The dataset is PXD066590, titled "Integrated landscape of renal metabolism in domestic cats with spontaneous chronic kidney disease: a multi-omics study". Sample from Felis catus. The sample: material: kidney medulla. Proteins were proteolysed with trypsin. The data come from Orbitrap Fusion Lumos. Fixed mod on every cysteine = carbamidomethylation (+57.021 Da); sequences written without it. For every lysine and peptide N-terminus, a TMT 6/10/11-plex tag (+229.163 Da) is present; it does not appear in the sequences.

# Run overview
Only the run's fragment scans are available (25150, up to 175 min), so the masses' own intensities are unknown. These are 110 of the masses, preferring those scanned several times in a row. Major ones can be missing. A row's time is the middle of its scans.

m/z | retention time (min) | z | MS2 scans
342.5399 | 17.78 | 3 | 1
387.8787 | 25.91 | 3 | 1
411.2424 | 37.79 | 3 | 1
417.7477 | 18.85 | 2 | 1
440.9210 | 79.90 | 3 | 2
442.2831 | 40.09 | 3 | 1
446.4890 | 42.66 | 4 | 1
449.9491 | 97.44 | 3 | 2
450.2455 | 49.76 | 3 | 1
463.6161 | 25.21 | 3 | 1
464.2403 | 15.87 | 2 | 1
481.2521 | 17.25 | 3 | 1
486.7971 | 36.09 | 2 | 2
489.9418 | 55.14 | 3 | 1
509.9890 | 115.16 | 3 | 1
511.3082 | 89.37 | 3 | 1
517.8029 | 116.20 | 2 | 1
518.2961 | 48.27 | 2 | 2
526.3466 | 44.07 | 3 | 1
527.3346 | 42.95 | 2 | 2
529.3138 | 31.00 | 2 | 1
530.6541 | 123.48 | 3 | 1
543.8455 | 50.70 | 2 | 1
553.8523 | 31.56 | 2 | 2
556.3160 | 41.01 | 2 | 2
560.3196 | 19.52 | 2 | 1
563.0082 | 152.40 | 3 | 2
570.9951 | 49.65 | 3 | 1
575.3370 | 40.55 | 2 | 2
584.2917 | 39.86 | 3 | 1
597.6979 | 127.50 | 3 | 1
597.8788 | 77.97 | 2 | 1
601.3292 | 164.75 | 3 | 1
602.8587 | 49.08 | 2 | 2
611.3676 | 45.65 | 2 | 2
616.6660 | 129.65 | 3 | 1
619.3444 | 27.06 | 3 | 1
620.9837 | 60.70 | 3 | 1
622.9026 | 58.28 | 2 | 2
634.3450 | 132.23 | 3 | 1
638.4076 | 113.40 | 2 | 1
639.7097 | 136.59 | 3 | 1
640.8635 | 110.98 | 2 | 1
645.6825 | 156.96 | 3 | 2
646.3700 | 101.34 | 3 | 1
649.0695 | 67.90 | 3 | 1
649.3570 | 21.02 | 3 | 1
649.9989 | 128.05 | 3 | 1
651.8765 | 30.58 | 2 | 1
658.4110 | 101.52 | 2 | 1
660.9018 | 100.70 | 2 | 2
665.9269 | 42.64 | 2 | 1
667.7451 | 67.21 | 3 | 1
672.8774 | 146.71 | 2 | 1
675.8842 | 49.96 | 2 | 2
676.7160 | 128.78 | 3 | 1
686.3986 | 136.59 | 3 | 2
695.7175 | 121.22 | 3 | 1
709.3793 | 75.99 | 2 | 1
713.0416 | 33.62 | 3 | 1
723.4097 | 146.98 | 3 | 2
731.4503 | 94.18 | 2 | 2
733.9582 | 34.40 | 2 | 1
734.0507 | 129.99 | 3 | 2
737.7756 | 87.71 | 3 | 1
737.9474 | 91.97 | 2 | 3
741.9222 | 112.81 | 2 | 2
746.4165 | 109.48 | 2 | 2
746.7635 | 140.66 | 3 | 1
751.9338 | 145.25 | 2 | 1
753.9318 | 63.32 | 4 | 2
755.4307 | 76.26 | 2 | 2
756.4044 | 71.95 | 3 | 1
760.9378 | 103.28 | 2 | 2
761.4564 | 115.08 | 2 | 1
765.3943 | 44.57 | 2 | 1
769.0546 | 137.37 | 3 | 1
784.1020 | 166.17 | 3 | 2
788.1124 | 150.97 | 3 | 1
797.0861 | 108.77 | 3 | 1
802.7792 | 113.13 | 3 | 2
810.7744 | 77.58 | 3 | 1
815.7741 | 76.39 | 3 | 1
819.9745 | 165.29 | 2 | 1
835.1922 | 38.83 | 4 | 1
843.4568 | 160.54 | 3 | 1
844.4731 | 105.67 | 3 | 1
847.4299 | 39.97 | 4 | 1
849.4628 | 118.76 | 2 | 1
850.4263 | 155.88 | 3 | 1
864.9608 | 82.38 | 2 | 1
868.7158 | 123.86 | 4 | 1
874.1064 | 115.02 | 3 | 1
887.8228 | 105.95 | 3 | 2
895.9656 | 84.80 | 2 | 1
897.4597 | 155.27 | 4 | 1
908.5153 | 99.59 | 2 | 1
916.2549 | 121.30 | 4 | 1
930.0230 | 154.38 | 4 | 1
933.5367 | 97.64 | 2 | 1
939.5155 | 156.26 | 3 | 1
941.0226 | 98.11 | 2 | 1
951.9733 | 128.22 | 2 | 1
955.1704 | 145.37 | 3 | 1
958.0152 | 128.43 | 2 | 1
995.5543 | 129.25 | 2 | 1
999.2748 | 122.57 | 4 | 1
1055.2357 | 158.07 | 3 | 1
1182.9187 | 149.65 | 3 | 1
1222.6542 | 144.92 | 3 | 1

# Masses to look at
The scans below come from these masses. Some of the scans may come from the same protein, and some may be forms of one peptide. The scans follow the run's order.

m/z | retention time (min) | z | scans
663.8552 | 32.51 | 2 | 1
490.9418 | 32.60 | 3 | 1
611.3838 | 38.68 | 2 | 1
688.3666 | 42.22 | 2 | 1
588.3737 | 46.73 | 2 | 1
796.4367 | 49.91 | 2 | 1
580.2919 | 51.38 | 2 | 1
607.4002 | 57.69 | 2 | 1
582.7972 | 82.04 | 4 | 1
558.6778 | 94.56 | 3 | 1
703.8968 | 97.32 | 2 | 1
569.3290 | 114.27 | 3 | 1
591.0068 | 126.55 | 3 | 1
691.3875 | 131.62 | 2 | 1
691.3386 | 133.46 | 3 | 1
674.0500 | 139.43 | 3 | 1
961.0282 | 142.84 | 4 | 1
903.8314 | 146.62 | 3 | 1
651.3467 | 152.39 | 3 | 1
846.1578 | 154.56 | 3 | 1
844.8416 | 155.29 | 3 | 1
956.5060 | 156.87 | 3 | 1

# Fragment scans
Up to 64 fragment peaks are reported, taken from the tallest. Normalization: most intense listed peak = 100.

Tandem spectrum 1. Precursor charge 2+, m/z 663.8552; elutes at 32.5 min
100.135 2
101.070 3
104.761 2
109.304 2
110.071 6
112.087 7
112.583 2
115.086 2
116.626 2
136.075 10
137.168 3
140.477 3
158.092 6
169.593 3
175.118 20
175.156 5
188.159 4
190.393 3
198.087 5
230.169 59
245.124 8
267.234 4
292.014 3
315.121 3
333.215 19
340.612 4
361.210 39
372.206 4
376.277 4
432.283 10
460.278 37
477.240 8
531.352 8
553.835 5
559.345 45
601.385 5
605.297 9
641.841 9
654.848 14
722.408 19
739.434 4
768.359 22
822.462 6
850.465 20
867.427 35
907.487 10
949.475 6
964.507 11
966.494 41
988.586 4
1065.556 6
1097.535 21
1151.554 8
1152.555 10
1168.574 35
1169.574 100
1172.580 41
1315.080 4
Ion assignments: 175.118 is y1 +R, 477.240 is y5, 605.297 is y6 +Q, 768.359 is y7 +Y, 867.427 is y8 +V, 966.494 is y9 +V, 361.210 is b1 +M, 460.278 is b2 +V, 559.345 is b3 +V, 722.408 is b4 +Y, 850.465 is b5 +Q, 907.487 is b6 +G, 964.507 is b7 +G, 1065.556 is b8 +T, 158.092 is y1-NH3, 245.124 is y2-NH3, 949.475 is y9-NH3, 333.215 is a1, 432.283 is a2, 531.352 is a3, 654.848 is precursor-H2O^2+, 101.070 is imm. Q, 112.087 is imm. R-NH3, 136.075 is imm. Y, 230.169 is whole tag
Assignment: MVVYQGGTSR, secure, 99%
From: Villin-1 (VIL1, A0ABI7YPH3)

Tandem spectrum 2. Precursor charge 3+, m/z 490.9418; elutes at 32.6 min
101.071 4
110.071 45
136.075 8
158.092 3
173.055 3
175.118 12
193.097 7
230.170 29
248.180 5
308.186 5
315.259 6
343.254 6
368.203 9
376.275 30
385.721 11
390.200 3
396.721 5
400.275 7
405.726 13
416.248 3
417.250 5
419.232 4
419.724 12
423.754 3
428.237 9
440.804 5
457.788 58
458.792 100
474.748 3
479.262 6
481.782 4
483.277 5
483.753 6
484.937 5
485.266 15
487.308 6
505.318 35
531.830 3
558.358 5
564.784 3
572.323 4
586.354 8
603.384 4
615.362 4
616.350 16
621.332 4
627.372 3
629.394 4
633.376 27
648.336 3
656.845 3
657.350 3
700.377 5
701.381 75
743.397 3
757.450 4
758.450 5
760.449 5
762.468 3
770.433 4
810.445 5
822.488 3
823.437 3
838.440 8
Ion assignments: 376.275 is y1 +K, 505.318 is y2 +E, 633.376 is y3 +Q, 770.433 is y4 +H, 385.721 is y4^2+, 564.784 is y7^2+ +GWD, 343.254 is b1 +L, 400.275 is b2 +G, 586.354 is b3 +W, 701.381 is b4 +D, 838.440 is b5 +H, 419.724 is b5^2+, 483.753 is b6^2+ +Q, 487.308 is y2-H2O, 615.362 is y3-H2O, 616.350 is y3-NH3, 308.186 is y3-H2O^2+, 474.748 is b6-H2O^2+, 315.259 is a1, 558.358 is a3, 810.445 is a5, 484.937 is precursor-H2O^3+, 485.266 is precursor-NH3^3+, 101.071 is imm. Q, 110.071 is imm. H, 230.170 is whole tag
Assignment: LGWDHQEK, secure, 99%
From: SH3 domain-containing protein (CTTN, A0ABI8AHT1)

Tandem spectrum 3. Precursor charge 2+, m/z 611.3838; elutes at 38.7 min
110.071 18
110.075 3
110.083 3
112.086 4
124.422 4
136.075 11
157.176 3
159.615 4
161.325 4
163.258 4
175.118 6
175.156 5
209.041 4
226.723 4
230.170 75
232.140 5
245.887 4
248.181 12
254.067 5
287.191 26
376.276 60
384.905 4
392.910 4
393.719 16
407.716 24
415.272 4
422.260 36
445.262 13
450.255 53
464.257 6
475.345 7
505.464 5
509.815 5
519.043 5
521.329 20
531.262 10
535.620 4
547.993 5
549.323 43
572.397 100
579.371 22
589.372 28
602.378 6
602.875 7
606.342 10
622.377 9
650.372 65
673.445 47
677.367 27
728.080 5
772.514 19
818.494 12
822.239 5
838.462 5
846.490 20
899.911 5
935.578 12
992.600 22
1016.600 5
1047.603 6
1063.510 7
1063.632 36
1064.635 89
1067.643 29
Ion assignments: 376.276 is y1 +K, 475.345 is y2 +V, 572.397 is y3 +P, 673.445 is y4 +T, 772.514 is y5 +V, 935.578 is y6 +Y, 287.191 is b1 +G, 450.255 is b2 +Y, 549.323 is b3 +V, 650.372 is b4 +T, 846.490 is b6 +PV, 422.260 is a2, 521.329 is a3, 622.377 is a4, 818.494 is a6, 602.378 is precursor-H2O^2+, 602.875 is precursor-NH3^2+, 136.075 is imm. Y, 230.170 is whole tag
Assignment: GYVTPVK, secure, 99%
From: Cathepsin L1 (LOC101086605, A0ABI7WP54)

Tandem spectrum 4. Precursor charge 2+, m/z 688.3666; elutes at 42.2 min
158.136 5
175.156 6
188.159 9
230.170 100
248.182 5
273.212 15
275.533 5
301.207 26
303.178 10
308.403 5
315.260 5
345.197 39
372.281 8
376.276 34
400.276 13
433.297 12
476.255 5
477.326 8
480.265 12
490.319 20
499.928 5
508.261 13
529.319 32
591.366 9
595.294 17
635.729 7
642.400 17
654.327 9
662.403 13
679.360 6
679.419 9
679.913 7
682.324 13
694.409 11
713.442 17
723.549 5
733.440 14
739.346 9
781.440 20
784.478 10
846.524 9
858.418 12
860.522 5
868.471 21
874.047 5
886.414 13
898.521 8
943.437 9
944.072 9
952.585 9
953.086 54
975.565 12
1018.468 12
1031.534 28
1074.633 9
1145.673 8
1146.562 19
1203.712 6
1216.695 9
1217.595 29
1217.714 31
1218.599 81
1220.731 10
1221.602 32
Ion assignments: 376.276 is y1 +K, 433.297 is y2 +G, 490.319 is y3 +G, 694.409 is y5 +GF, 781.440 is y6 +S, 868.471 is y7 +S, 1031.534 is y8 +Y, 345.197 is b1 +D, 508.261 is b2 +Y, 595.294 is b3 +S, 682.324 is b4 +S, 739.346 is b5 +G, 886.414 is b6 +F, 943.437 is b7 +G, 480.265 is a2, 654.327 is a4, 858.418 is a6, 679.360 is precursor-H2O^2+, 230.170 is whole tag
Assignment: DYSSGFGGK, secure, 99%
From: SH3 domain-containing protein (CTTN, A0ABI8AHT1)
Probably mixed in: AVELAANTK (2+), giving 400.276 is b2, 477.326 is y2, 529.319 is b3, 591.366 is y3, 642.400 is b4, 662.403 is y4, 713.442 is b5, 733.440 is y5, 784.478 is b6, 846.524 is y6, 898.521 is b7, 975.565 is y7, 1074.633 is y8

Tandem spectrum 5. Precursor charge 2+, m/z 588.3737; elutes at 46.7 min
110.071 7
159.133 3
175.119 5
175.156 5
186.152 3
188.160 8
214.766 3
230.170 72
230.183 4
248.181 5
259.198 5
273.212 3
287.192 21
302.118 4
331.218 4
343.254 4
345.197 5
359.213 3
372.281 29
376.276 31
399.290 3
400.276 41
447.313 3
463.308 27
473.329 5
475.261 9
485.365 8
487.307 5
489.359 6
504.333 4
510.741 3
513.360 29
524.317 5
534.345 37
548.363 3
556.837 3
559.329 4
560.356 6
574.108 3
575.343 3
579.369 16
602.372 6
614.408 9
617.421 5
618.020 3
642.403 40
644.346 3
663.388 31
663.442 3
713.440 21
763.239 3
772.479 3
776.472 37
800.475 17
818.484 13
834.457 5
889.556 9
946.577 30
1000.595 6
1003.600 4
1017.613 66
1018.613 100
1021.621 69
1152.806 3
Ion assignments: 376.276 is y1 +K, 463.308 is y2 +S, 534.345 is y3 +A, 663.388 is y4 +E, 776.472 is y5 +L, 889.556 is y6 +I, 287.192 is b1 +G, 400.276 is b2 +I, 513.360 is b3 +L, 642.403 is b4 +E, 713.440 is b5 +A, 800.475 is b6 +S, 259.198 is a1, 372.281 is a2, 485.365 is a3, 614.408 is a4, 772.479 is a6, 579.369 is precursor-H2O^2+, 230.170 is whole tag
Assignment: GILEASK, secure, 99%
From: ATP-dependent (S)-NAD(P)H-hydrate dehydratase (CARKD, A0ABI7WHA6)

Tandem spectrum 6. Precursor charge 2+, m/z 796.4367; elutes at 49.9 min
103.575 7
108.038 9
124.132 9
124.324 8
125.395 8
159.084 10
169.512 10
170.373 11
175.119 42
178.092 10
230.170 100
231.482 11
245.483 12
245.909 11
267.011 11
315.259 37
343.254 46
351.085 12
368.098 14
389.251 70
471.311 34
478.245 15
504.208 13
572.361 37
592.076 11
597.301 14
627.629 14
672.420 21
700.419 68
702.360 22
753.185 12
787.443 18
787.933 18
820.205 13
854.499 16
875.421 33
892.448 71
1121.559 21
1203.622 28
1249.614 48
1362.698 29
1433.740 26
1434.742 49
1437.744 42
Ion assignments: nothing assigned
Assignment: unidentified

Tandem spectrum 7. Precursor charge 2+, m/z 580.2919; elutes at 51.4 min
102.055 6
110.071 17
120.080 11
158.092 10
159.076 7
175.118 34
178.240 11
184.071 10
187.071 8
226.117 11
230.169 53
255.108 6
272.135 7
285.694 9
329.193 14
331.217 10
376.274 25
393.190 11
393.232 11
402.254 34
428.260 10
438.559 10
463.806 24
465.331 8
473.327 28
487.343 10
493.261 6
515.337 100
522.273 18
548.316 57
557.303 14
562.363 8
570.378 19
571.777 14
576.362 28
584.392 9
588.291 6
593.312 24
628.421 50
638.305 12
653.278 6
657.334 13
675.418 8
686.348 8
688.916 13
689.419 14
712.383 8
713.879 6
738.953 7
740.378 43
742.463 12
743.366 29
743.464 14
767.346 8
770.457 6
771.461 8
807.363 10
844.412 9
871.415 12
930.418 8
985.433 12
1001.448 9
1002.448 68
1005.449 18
Ion assignments: 175.118 is y1 +R, 638.305 is y5, 767.346 is y6 +E, 393.232 is b1 +Y, 522.273 is b2 +E, 593.312 is b3 +A, 740.378 is b4 +F, 871.415 is b5 +M, 158.092 is y1-NH3, 272.135 is y2-NH3, 712.383 is a4, 571.777 is precursor-NH3^2+, 102.055 is imm. E, 120.080 is imm. F, 230.169 is whole tag
Assignment: YEAFMNR, secure, 99%
From: Pyridine nucleotide-disulfide oxidoreductase domain-containing protein 2 (PYROXD2, A0ABI7YAR8)

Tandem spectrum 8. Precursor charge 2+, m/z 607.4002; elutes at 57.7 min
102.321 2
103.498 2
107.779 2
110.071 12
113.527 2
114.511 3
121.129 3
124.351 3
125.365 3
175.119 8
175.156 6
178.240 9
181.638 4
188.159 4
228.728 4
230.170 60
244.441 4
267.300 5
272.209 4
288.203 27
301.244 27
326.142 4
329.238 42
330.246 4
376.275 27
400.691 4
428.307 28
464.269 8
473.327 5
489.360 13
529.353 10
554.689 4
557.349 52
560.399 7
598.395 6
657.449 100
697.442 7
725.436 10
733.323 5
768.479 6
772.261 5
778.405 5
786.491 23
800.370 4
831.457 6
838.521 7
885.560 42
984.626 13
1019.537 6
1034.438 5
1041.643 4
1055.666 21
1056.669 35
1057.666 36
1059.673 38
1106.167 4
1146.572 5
Ion assignments: 376.275 is y1 +K, 489.360 is y2 +L, 560.399 is y3 +A, 657.449 is y4 +P, 786.491 is y5 +E, 885.560 is y6 +V, 329.238 is b1 +V, 428.307 is b2 +V, 557.349 is b3 +E, 725.436 is b5 +PA, 838.521 is b6 +L, 768.479 is y5-H2O, 301.244 is a1, 529.353 is a3, 697.442 is a5, 598.395 is precursor-H2O^2+, 230.170 is whole tag
Assignment: VVEPALK, secure, 99%
From: Villin-1 (VIL1, A0ABI7YPH3)

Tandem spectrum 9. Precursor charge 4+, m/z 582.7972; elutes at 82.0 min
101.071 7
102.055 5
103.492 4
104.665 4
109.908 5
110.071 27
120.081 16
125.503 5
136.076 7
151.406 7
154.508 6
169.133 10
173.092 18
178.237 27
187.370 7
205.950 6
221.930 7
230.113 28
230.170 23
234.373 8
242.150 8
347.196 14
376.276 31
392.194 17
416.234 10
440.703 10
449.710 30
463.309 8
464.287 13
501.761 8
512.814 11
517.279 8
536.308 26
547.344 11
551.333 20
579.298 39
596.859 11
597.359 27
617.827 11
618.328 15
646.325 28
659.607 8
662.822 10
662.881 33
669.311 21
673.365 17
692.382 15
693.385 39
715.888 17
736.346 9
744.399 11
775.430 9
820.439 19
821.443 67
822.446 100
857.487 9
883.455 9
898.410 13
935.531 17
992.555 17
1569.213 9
Ion assignments: 376.276 is y1 +K, 536.308 is y2 +C, 673.365 is y3 +H, 744.399 is y4 +A, 857.487 is y5 +I, 617.827 is y8^2+ +TEF, 715.888 is y10^2+ +PV, 517.279 is b3 +TEG, 646.325 is b4 +E, 392.194 is b5^2+ +H, 898.410 is b6 +D, 449.710 is b6^2+, 736.346 is b11^2+, 440.703 is b6-H2O^2+, 618.328 is a4, 102.055 is imm. E, 110.071 is imm. H, 120.081 is imm. F, 230.170 is whole tag
Assignment: TEGEHDPVTEFIAHCK, secure, 99%
From: Negative elongation factor complex member C/D (NELFCD, A0ABI7WAB9)

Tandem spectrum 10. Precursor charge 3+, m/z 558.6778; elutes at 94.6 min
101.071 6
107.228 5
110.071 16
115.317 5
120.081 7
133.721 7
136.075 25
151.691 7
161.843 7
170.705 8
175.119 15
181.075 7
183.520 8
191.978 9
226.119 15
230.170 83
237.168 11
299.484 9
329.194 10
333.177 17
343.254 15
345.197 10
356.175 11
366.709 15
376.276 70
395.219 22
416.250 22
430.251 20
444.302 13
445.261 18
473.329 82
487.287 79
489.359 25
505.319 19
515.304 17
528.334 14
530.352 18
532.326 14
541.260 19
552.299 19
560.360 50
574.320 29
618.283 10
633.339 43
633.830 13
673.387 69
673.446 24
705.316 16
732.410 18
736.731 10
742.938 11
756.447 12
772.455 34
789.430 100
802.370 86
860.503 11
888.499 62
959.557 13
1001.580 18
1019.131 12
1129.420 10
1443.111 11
Ion assignments: 376.276 is y1 +K, 473.329 is y2 +P, 237.168 is y2^2+, 560.360 is y3 +S, 673.446 is y4 +I, 633.339 is b5, 732.410 is b6 +V, 789.430 is b7 +G, 888.499 is b8 +V, 1001.580 is b9 +L, 860.503 is a8, 230.170 is whole tag
Assignment: SGSTAVGVLISPK, secure, 99%
From: protein-serine/threonine phosphatase (PPM1B, A0ABI7XXW5)

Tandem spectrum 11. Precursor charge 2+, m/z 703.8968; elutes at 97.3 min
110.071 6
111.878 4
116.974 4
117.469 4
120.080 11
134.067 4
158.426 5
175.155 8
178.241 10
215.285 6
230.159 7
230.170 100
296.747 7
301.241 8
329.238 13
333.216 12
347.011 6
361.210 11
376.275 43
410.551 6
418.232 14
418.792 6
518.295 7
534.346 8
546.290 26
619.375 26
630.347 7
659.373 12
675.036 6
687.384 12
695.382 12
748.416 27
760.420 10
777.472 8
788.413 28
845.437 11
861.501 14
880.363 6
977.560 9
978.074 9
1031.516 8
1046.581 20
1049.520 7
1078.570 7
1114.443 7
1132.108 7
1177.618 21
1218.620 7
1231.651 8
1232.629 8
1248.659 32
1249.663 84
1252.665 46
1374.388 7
Ion assignments: 376.275 is y1 +K, 619.375 is y3 +GW, 748.416 is y4 +E, 861.501 is y5 +L, 1046.581 is y7 +GQ, 361.210 is b1 +M, 418.232 is b2 +G, 546.290 is b3 +Q, 659.373 is b4 +L, 788.413 is b5 +E, 845.437 is b6 +G, 1031.516 is b7 +W, 333.216 is a1, 518.295 is a3, 760.420 is a5, 695.382 is precursor-NH3^2+, 230.170 is whole tag
Assignment: MGQLEGWK, secure, 99%
From: NADH dehydrogenase [ubiquinone] 1 alpha subcomplex subunit 11 (TAFA5, A0ABI7ZVF5)

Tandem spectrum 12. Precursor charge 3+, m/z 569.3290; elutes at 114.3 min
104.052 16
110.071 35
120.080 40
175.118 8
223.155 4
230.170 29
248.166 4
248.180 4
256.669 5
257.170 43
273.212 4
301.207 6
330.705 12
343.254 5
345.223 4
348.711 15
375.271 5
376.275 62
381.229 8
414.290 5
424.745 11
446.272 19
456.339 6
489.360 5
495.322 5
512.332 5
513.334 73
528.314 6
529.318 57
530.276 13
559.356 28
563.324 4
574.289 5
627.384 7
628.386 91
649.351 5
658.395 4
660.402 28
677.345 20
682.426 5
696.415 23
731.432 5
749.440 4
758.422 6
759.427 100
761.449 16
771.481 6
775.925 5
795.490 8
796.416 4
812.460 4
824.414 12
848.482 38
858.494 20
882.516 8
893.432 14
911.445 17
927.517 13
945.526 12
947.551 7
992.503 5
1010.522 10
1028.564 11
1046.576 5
Ion assignments: 376.275 is y1 +K, 513.334 is y2 +H, 257.170 is y2^2+, 660.402 is y3 +F, 330.705 is y3^2+, 761.449 is y4 +T, 381.229 is y4^2+, 848.482 is y5 +S, 424.745 is y5^2+, 947.551 is y6 +V, 301.207 is b1 +A, 414.290 is b2 +L, 529.318 is b3 +D, 628.386 is b4 +V, 759.427 is b5 +M, 858.494 is b6 +V, 945.526 is b7 +S, 1046.576 is b8 +T, 495.322 is y2-H2O, 927.517 is b7-H2O, 1028.564 is b8-H2O, 273.212 is a1, 731.432 is a5, 563.324 is precursor-H2O^3+, 104.052 is imm. M, 110.071 is imm. H, 120.080 is imm. F, 230.170 is whole tag
Assignment: ALDVMVSTFHK, secure, 99%
From: Protein S100 (S100A4, A0ABI7WR36)

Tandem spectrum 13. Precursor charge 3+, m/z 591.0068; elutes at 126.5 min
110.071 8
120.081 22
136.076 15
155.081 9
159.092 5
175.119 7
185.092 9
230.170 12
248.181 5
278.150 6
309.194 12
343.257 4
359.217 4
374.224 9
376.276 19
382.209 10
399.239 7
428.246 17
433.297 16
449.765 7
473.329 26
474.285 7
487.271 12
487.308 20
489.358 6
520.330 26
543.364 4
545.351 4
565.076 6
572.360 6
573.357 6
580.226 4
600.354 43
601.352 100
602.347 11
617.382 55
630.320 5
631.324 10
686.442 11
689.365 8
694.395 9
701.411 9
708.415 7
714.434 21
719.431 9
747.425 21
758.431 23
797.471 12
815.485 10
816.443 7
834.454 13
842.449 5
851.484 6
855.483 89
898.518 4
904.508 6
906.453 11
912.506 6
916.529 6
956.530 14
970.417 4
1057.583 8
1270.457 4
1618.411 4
Ion assignments: 175.119 is y1 +R, 474.285 is y3 +IW, 602.347 is y4 +Q, 701.411 is y5 +V, 758.431 is y6 +G, 855.483 is y7 +P, 428.246 is y7^2+, 956.530 is y8 +T, 1057.583 is y9 +T, 374.224 is b2 +GS, 487.308 is b3 +L, 601.352 is b4 +N, 714.434 is b5 +I, 815.485 is b6 +T, 916.529 is b7 +T, 797.471 is b6-H2O, 898.518 is b7-H2O, 573.357 is a4, 686.442 is a5, 155.081 is internal-PG, 382.209 is internal-PGVQ, 159.092 is imm. W, 230.170 is whole tag
Assignment: GSLNITTPGVQIWR, secure, 99%
From: Villin-1 (VIL1, A0ABI7YPH3)

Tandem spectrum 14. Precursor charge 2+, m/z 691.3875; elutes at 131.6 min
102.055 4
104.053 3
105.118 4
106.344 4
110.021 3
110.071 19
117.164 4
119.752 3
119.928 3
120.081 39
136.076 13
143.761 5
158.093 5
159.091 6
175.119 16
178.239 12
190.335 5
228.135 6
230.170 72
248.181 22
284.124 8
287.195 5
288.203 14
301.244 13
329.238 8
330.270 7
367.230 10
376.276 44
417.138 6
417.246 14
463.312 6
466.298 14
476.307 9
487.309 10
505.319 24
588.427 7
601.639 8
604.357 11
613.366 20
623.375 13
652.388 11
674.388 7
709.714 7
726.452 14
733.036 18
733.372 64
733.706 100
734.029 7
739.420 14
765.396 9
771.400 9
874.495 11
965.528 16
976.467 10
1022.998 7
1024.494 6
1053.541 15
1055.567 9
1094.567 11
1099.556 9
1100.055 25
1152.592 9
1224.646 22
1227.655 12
Ion assignments: 175.119 is y1 +R, 288.203 is y2 +L, 417.246 is y3 +E, 1053.541 is y8, 329.238 is b1 +V, 476.307 is b2 +F, 623.375 is b3 +F, 965.528 is b6 +IND, 1094.567 is b7 +E, 158.093 is y1-NH3, 301.244 is a1, 102.055 is imm. E, 120.081 is imm. F, 230.170 is whole tag
Assignment: VFFINDELR, secure, 99%
From: Pleckstrin homology domain containing A7 (PLEKHA5, A0ABI7XND1)
Probably mixed in: HVFIVDDFESFEK (3+), giving 376.276 is y1, 466.298 is b2, 505.319 is y2, 613.366 is b3, 652.388 is y3, 726.452 is b4, 739.420 is y4, 1055.567 is b7

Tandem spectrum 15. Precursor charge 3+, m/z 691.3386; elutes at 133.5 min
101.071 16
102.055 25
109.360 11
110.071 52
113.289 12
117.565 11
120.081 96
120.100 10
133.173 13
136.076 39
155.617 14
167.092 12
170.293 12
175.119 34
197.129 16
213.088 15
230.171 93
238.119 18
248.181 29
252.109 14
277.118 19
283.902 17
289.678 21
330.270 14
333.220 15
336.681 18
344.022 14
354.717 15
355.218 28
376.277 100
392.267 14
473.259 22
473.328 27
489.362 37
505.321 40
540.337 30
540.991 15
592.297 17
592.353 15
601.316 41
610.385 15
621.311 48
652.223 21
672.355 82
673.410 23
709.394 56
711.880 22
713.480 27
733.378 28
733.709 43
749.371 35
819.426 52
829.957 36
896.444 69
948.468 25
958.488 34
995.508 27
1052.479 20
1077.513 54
Ion assignments: 175.119 is y1 +R, 621.311 is y5, 749.371 is y6 +Q, 896.444 is y7 +F, 995.508 is y8 +V, 473.259 is b2 +NE, 601.316 is b3 +Q, 672.355 is b4 +A, 819.426 is b5 +F, 948.468 is b6 +E, 1077.513 is b7 +E, 101.071 is imm. Q, 102.055 is imm. E, 120.081 is imm. F, 230.171 is whole tag
Assignment: NEQAFEEVFQNANFR, secure, 99%
From: Replication protein A subunit (RPA1, A0ABI8AJ31)

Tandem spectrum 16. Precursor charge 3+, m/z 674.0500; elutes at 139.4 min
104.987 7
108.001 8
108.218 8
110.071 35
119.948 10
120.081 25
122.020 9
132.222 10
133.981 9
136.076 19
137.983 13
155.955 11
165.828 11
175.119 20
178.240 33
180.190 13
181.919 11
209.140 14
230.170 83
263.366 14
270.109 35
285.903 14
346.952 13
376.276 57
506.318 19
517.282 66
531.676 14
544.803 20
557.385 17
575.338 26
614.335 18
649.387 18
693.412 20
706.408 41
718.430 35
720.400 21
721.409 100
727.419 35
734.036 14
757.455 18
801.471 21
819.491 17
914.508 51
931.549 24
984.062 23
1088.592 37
Ion assignments: 376.276 is y1 +K, 649.387 is y3 +SW, 706.408 is y4 +G, 819.491 is y5 +L, 1088.592 is y8 +PGD, 544.803 is y8^2+, 506.318 is b2 +YL, 721.409 is b4 +SQ, 931.549 is b6 +PL, 575.338 is b3-H2O, 693.412 is a4, 270.109 is internal-PGD, 136.076 is imm. Y, 230.170 is whole tag
Assignment: YLSQPLPGDLGSWK selected as M+1, secure, 99%
From: Pleckstrin homology domain containing A7 (PLEKHA5, A0ABI7XND1)

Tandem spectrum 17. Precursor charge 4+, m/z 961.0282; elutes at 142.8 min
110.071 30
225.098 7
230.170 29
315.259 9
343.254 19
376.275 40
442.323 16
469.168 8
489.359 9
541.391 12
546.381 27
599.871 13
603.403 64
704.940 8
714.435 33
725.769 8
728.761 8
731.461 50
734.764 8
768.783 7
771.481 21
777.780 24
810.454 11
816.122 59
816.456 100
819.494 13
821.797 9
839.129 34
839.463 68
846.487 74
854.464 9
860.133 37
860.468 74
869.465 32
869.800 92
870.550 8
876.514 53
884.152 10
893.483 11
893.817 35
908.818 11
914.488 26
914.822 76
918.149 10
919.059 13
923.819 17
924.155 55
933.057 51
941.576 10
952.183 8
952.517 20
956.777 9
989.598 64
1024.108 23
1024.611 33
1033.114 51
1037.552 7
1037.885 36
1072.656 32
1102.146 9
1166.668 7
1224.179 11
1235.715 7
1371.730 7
Ion assignments: 376.275 is y1 +K, 489.359 is y2 +L, 546.381 is y3 +G, 603.403 is y4 +G, 731.461 is y5 +Q, 846.487 is y6 +D, 1072.656 is y8 +IL, 1235.715 is y9 +Y, 343.254 is b1 +L, 442.323 is b2 +V, 541.391 is b3 +V, 771.481 is b5 +TE, 870.550 is b6 +V, 599.871 is b9^2+ +ATR, 704.940 is b11^2+ +PL, 819.494 is b13^2+ +TQ, 876.514 is b14^2+ +N, 933.057 is b15^2+ +L, 989.598 is b16^2+ +L, 1033.114 is b17^2+ +S, 734.764 is b18^3+ +H, 777.780 is b19^3+ +E, 816.122 is b20^3+ +D, 869.465 is b21^3+ +C, 923.819 is b22^3+ +Y, 1037.552 is b25^3+ +ILD, 714.435 is y5-NH3, 1024.108 is b17-H2O^2+, 315.259 is a1, 956.777 is precursor-NH3^4+, 225.098 is internal-SH, 469.168 is internal-SHED, 110.071 is imm. H, 230.170 is whole tag, 816.456 is b20^3+ M+1, 869.800 is b21^3+ M+1, 924.155 is b22^3+ M+1, 1024.611 is b17-H2O^2+ M+1
Assignment: LVVTEVATRPLTQNLLSHEDCYILDQGGLK, secure, 99%
From: Villin-1 (VIL1, A0ABI7YPH3)

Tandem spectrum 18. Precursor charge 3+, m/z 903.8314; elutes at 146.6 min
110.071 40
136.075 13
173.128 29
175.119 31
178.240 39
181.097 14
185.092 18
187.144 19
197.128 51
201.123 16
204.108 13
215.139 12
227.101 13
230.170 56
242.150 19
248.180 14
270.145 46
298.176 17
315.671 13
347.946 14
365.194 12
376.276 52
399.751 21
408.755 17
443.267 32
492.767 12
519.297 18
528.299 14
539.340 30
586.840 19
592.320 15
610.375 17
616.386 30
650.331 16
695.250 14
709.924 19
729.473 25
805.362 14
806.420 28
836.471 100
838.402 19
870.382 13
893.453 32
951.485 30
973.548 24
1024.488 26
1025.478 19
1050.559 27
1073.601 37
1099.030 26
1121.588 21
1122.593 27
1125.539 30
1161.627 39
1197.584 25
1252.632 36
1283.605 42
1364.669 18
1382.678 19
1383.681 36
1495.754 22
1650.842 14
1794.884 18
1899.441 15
Ion assignments: 376.276 is y1 +K, 539.340 is y2 +Y, 610.375 is y3 +A, 836.471 is y5 +PE, 1161.627 is y8 +PDI, 616.386 is b4, 729.473 is b5 +L, 1073.601 is b9-H2O, 136.075 is imm. Y, 230.170 is whole tag
Assignment: SLSVLSSSTVIMNPDIPEAYK, probable, 90%
From: Replication protein A subunit (RPA1, A0ABI8AJ31)

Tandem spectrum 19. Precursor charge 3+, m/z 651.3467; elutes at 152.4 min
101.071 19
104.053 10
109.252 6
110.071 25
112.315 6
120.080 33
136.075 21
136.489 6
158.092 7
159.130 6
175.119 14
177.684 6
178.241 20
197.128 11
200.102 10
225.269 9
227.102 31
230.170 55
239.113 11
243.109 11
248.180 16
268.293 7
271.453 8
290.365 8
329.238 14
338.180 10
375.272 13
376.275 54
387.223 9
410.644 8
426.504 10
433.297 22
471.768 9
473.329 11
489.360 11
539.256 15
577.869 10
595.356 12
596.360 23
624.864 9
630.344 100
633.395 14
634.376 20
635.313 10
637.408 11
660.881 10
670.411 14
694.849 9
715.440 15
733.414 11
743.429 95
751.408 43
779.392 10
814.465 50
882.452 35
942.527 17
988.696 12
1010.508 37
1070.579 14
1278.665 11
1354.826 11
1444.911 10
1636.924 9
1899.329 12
Ion assignments: 175.119 is y1 +R, 338.180 is y2 +Y, 539.256 is y4 +NS, 751.408 is y6 +VL, 882.452 is y7 +M, 1010.508 is y8 +Q, 329.238 is b1 +V, 630.344 is b3 +WD, 743.429 is b4 +L, 814.465 is b5 +A, 942.527 is b6 +Q, 1070.579 is b7 +Q, 158.092 is y1-NH3, 635.313 is y5-NH3, 200.102 is internal-AQ, 101.071 is imm. Q, 104.053 is imm. M, 136.075 is imm. Y, 230.170 is whole tag
Assignment: VWDLAQQMVLNSYR, secure, 99%
From: Methylosome protein WDR77 (WDR77, A0ABI7YZT5)

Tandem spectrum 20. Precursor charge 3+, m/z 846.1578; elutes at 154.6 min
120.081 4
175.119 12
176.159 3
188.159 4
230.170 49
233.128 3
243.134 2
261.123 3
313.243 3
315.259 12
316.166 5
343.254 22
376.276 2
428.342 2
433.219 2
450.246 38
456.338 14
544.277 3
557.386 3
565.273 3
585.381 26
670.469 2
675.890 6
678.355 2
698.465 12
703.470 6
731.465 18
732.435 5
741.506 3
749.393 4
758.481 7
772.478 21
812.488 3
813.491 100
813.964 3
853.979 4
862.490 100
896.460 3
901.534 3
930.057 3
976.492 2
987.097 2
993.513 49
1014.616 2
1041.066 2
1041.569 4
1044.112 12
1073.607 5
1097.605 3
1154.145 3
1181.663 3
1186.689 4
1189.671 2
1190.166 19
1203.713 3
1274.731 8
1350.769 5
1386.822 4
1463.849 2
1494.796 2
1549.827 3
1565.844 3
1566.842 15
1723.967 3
Ion assignments: 175.119 is y1 +R, 450.246 is y3 +FQ, 565.273 is y4 +D, 678.355 is y5 +L, 749.393 is y6 +A, 896.460 is y7 +F, 993.513 is y8 +P, 1350.769 is y9 +K, 675.890 is y9^2+, 1463.849 is y10 +L, 732.435 is y10^2+, 813.964 is y11^2+ +Y, 1723.967 is y12 +P, 862.490 is y12^2+, 1041.066 is y15^2+ +ELD, 1097.605 is y16^2+ +L, 343.254 is b1 +L, 456.338 is b2 +L, 585.381 is b3 +E, 698.465 is b4 +L, 813.491 is b5 +D, 1073.607 is b7 +PY, 1186.689 is b8 +L, 772.478 is b9^2+ +K, 930.057 is b12^2+ +PFA, 1044.112 is b14^2+ +LD, 433.219 is y3-NH3, 976.492 is y8-NH3, 853.979 is y12-NH3^2+, 812.488 is b10-NH3^2+, 315.259 is a1, 428.342 is a2, 557.386 is a3, 670.469 is a4, 233.128 is internal-PY-CO, 243.134 is internal-LE, 261.123 is internal-PY, 316.166 is internal-PFA, 544.277 is internal-PFALD, 731.465 is internal-PYLK, 120.081 is imm. F, 230.170 is whole tag, 1041.569 is y15^2+ M+1
Assignment: LLELDPYLKPFALDFQR, secure, 99%
From: 1,4-alpha-glucan-branching enzyme (GBE1, Q6T308)

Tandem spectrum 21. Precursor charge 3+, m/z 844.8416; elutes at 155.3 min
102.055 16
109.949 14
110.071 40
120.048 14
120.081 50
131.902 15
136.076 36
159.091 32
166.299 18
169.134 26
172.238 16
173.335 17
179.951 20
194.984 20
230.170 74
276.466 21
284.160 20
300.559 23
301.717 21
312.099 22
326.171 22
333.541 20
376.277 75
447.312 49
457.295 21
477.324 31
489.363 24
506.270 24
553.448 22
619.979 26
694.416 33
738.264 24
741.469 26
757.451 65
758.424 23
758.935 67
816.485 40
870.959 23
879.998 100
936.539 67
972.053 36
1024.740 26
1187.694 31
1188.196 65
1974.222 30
Ion assignments: 376.277 is y1 +K, 477.324 is y2 +T, 694.416 is b8^2+, 758.935 is b9^2+ +E, 879.998 is b11^2+ +IE, 936.539 is b12^2+ +L, 972.053 is b13^2+ +A, 102.055 is imm. E, 230.170 is whole tag
Assignment: SEIQTLKEEIELALTK, probable, 90%
From: RING-type E3 ubiquitin transferase (TRIM25, K7ZPW2)

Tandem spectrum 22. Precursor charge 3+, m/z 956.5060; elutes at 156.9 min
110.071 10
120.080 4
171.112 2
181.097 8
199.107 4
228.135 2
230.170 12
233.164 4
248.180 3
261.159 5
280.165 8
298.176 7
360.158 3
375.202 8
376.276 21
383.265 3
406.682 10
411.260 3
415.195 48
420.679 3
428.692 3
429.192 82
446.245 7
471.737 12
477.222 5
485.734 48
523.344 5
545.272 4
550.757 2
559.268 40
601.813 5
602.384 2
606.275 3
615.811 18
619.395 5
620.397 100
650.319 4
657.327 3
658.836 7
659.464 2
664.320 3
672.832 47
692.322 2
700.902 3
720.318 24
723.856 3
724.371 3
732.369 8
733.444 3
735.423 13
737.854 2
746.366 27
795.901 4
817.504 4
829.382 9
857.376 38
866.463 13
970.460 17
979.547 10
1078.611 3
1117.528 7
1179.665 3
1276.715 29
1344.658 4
Ion assignments: nothing assigned
Assignment: none found

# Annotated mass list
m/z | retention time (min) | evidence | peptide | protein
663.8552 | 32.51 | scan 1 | MVVYQGGTSR | VIL1
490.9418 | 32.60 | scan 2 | LGWDHQEK | CTTN
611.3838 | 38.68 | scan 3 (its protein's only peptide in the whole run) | GYVTPVK | Cathepsin L1 (A0ABI7WP54) (rests on one peptide)
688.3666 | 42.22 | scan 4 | DYSSGFGGK | CTTN
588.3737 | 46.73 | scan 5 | GILEASK | CARKD
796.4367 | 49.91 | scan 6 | unknown | -
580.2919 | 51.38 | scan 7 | YEAFMNR | PYROXD2
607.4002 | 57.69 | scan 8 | VVEPALK | VIL1
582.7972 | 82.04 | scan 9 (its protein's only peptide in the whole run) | TEGEHDPVTEFIAHCK | NELFCD (rests on one peptide)
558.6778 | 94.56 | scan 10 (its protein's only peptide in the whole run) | SGSTAVGVLISPK | PPM1B (rests on one peptide)
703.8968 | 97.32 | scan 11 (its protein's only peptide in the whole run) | MGQLEGWK | TAFA5 (rests on one peptide)
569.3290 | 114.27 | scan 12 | ALDVMVSTFHK | S100A4
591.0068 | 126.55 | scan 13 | GSLNITTPGVQIWR | VIL1
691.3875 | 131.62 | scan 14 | VFFINDELR | PLEKHA5
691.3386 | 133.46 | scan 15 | NEQAFEEVFQNANFR | RPA1
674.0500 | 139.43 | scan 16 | YLSQPLPGDLGSWK selected as M+1 | PLEKHA5
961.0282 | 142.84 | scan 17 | LVVTEVATRPLTQNLLSHEDCYILDQGGLK | VIL1
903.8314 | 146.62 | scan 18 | SLSVLSSSTVIMNPDIPEAYK | RPA1
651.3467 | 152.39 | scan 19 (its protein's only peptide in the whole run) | VWDLAQQMVLNSYR | WDR77 (rests on one peptide)
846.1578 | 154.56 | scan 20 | LLELDPYLKPFALDFQR | GBE1
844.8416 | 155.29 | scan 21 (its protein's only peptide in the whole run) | SEIQTLKEEIELALTK | TRIM25 (rests on one peptide)
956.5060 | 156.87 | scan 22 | unknown | -

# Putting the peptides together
- Scans 1, 8, 13 and 17: 4 peptides of Villin-1 (VIL1, A0ABI7YPH3). These scans cover residues 10-23, 244-250, 265-294 and 496-505 of its 827 residues.
- Scans 2 and 4: 2 peptides of SH3 domain-containing protein (CTTN, A0ABI8AHT1). These scans cover residues 236-244 and 331-338 of its 585 residues.
- Scans 14 and 16: 2 peptides of Pleckstrin homology domain containing A7 (PLEKHA5, A0ABI7XND1). These scans cover residues 72-80 and 1155-1168 of its 1344 residues.
- Scans 15 and 18: 2 peptides of Replication protein A subunit (RPA1, A0ABI8AJ31). These scans cover residues 391-411 and 555-569 of its 657 residues.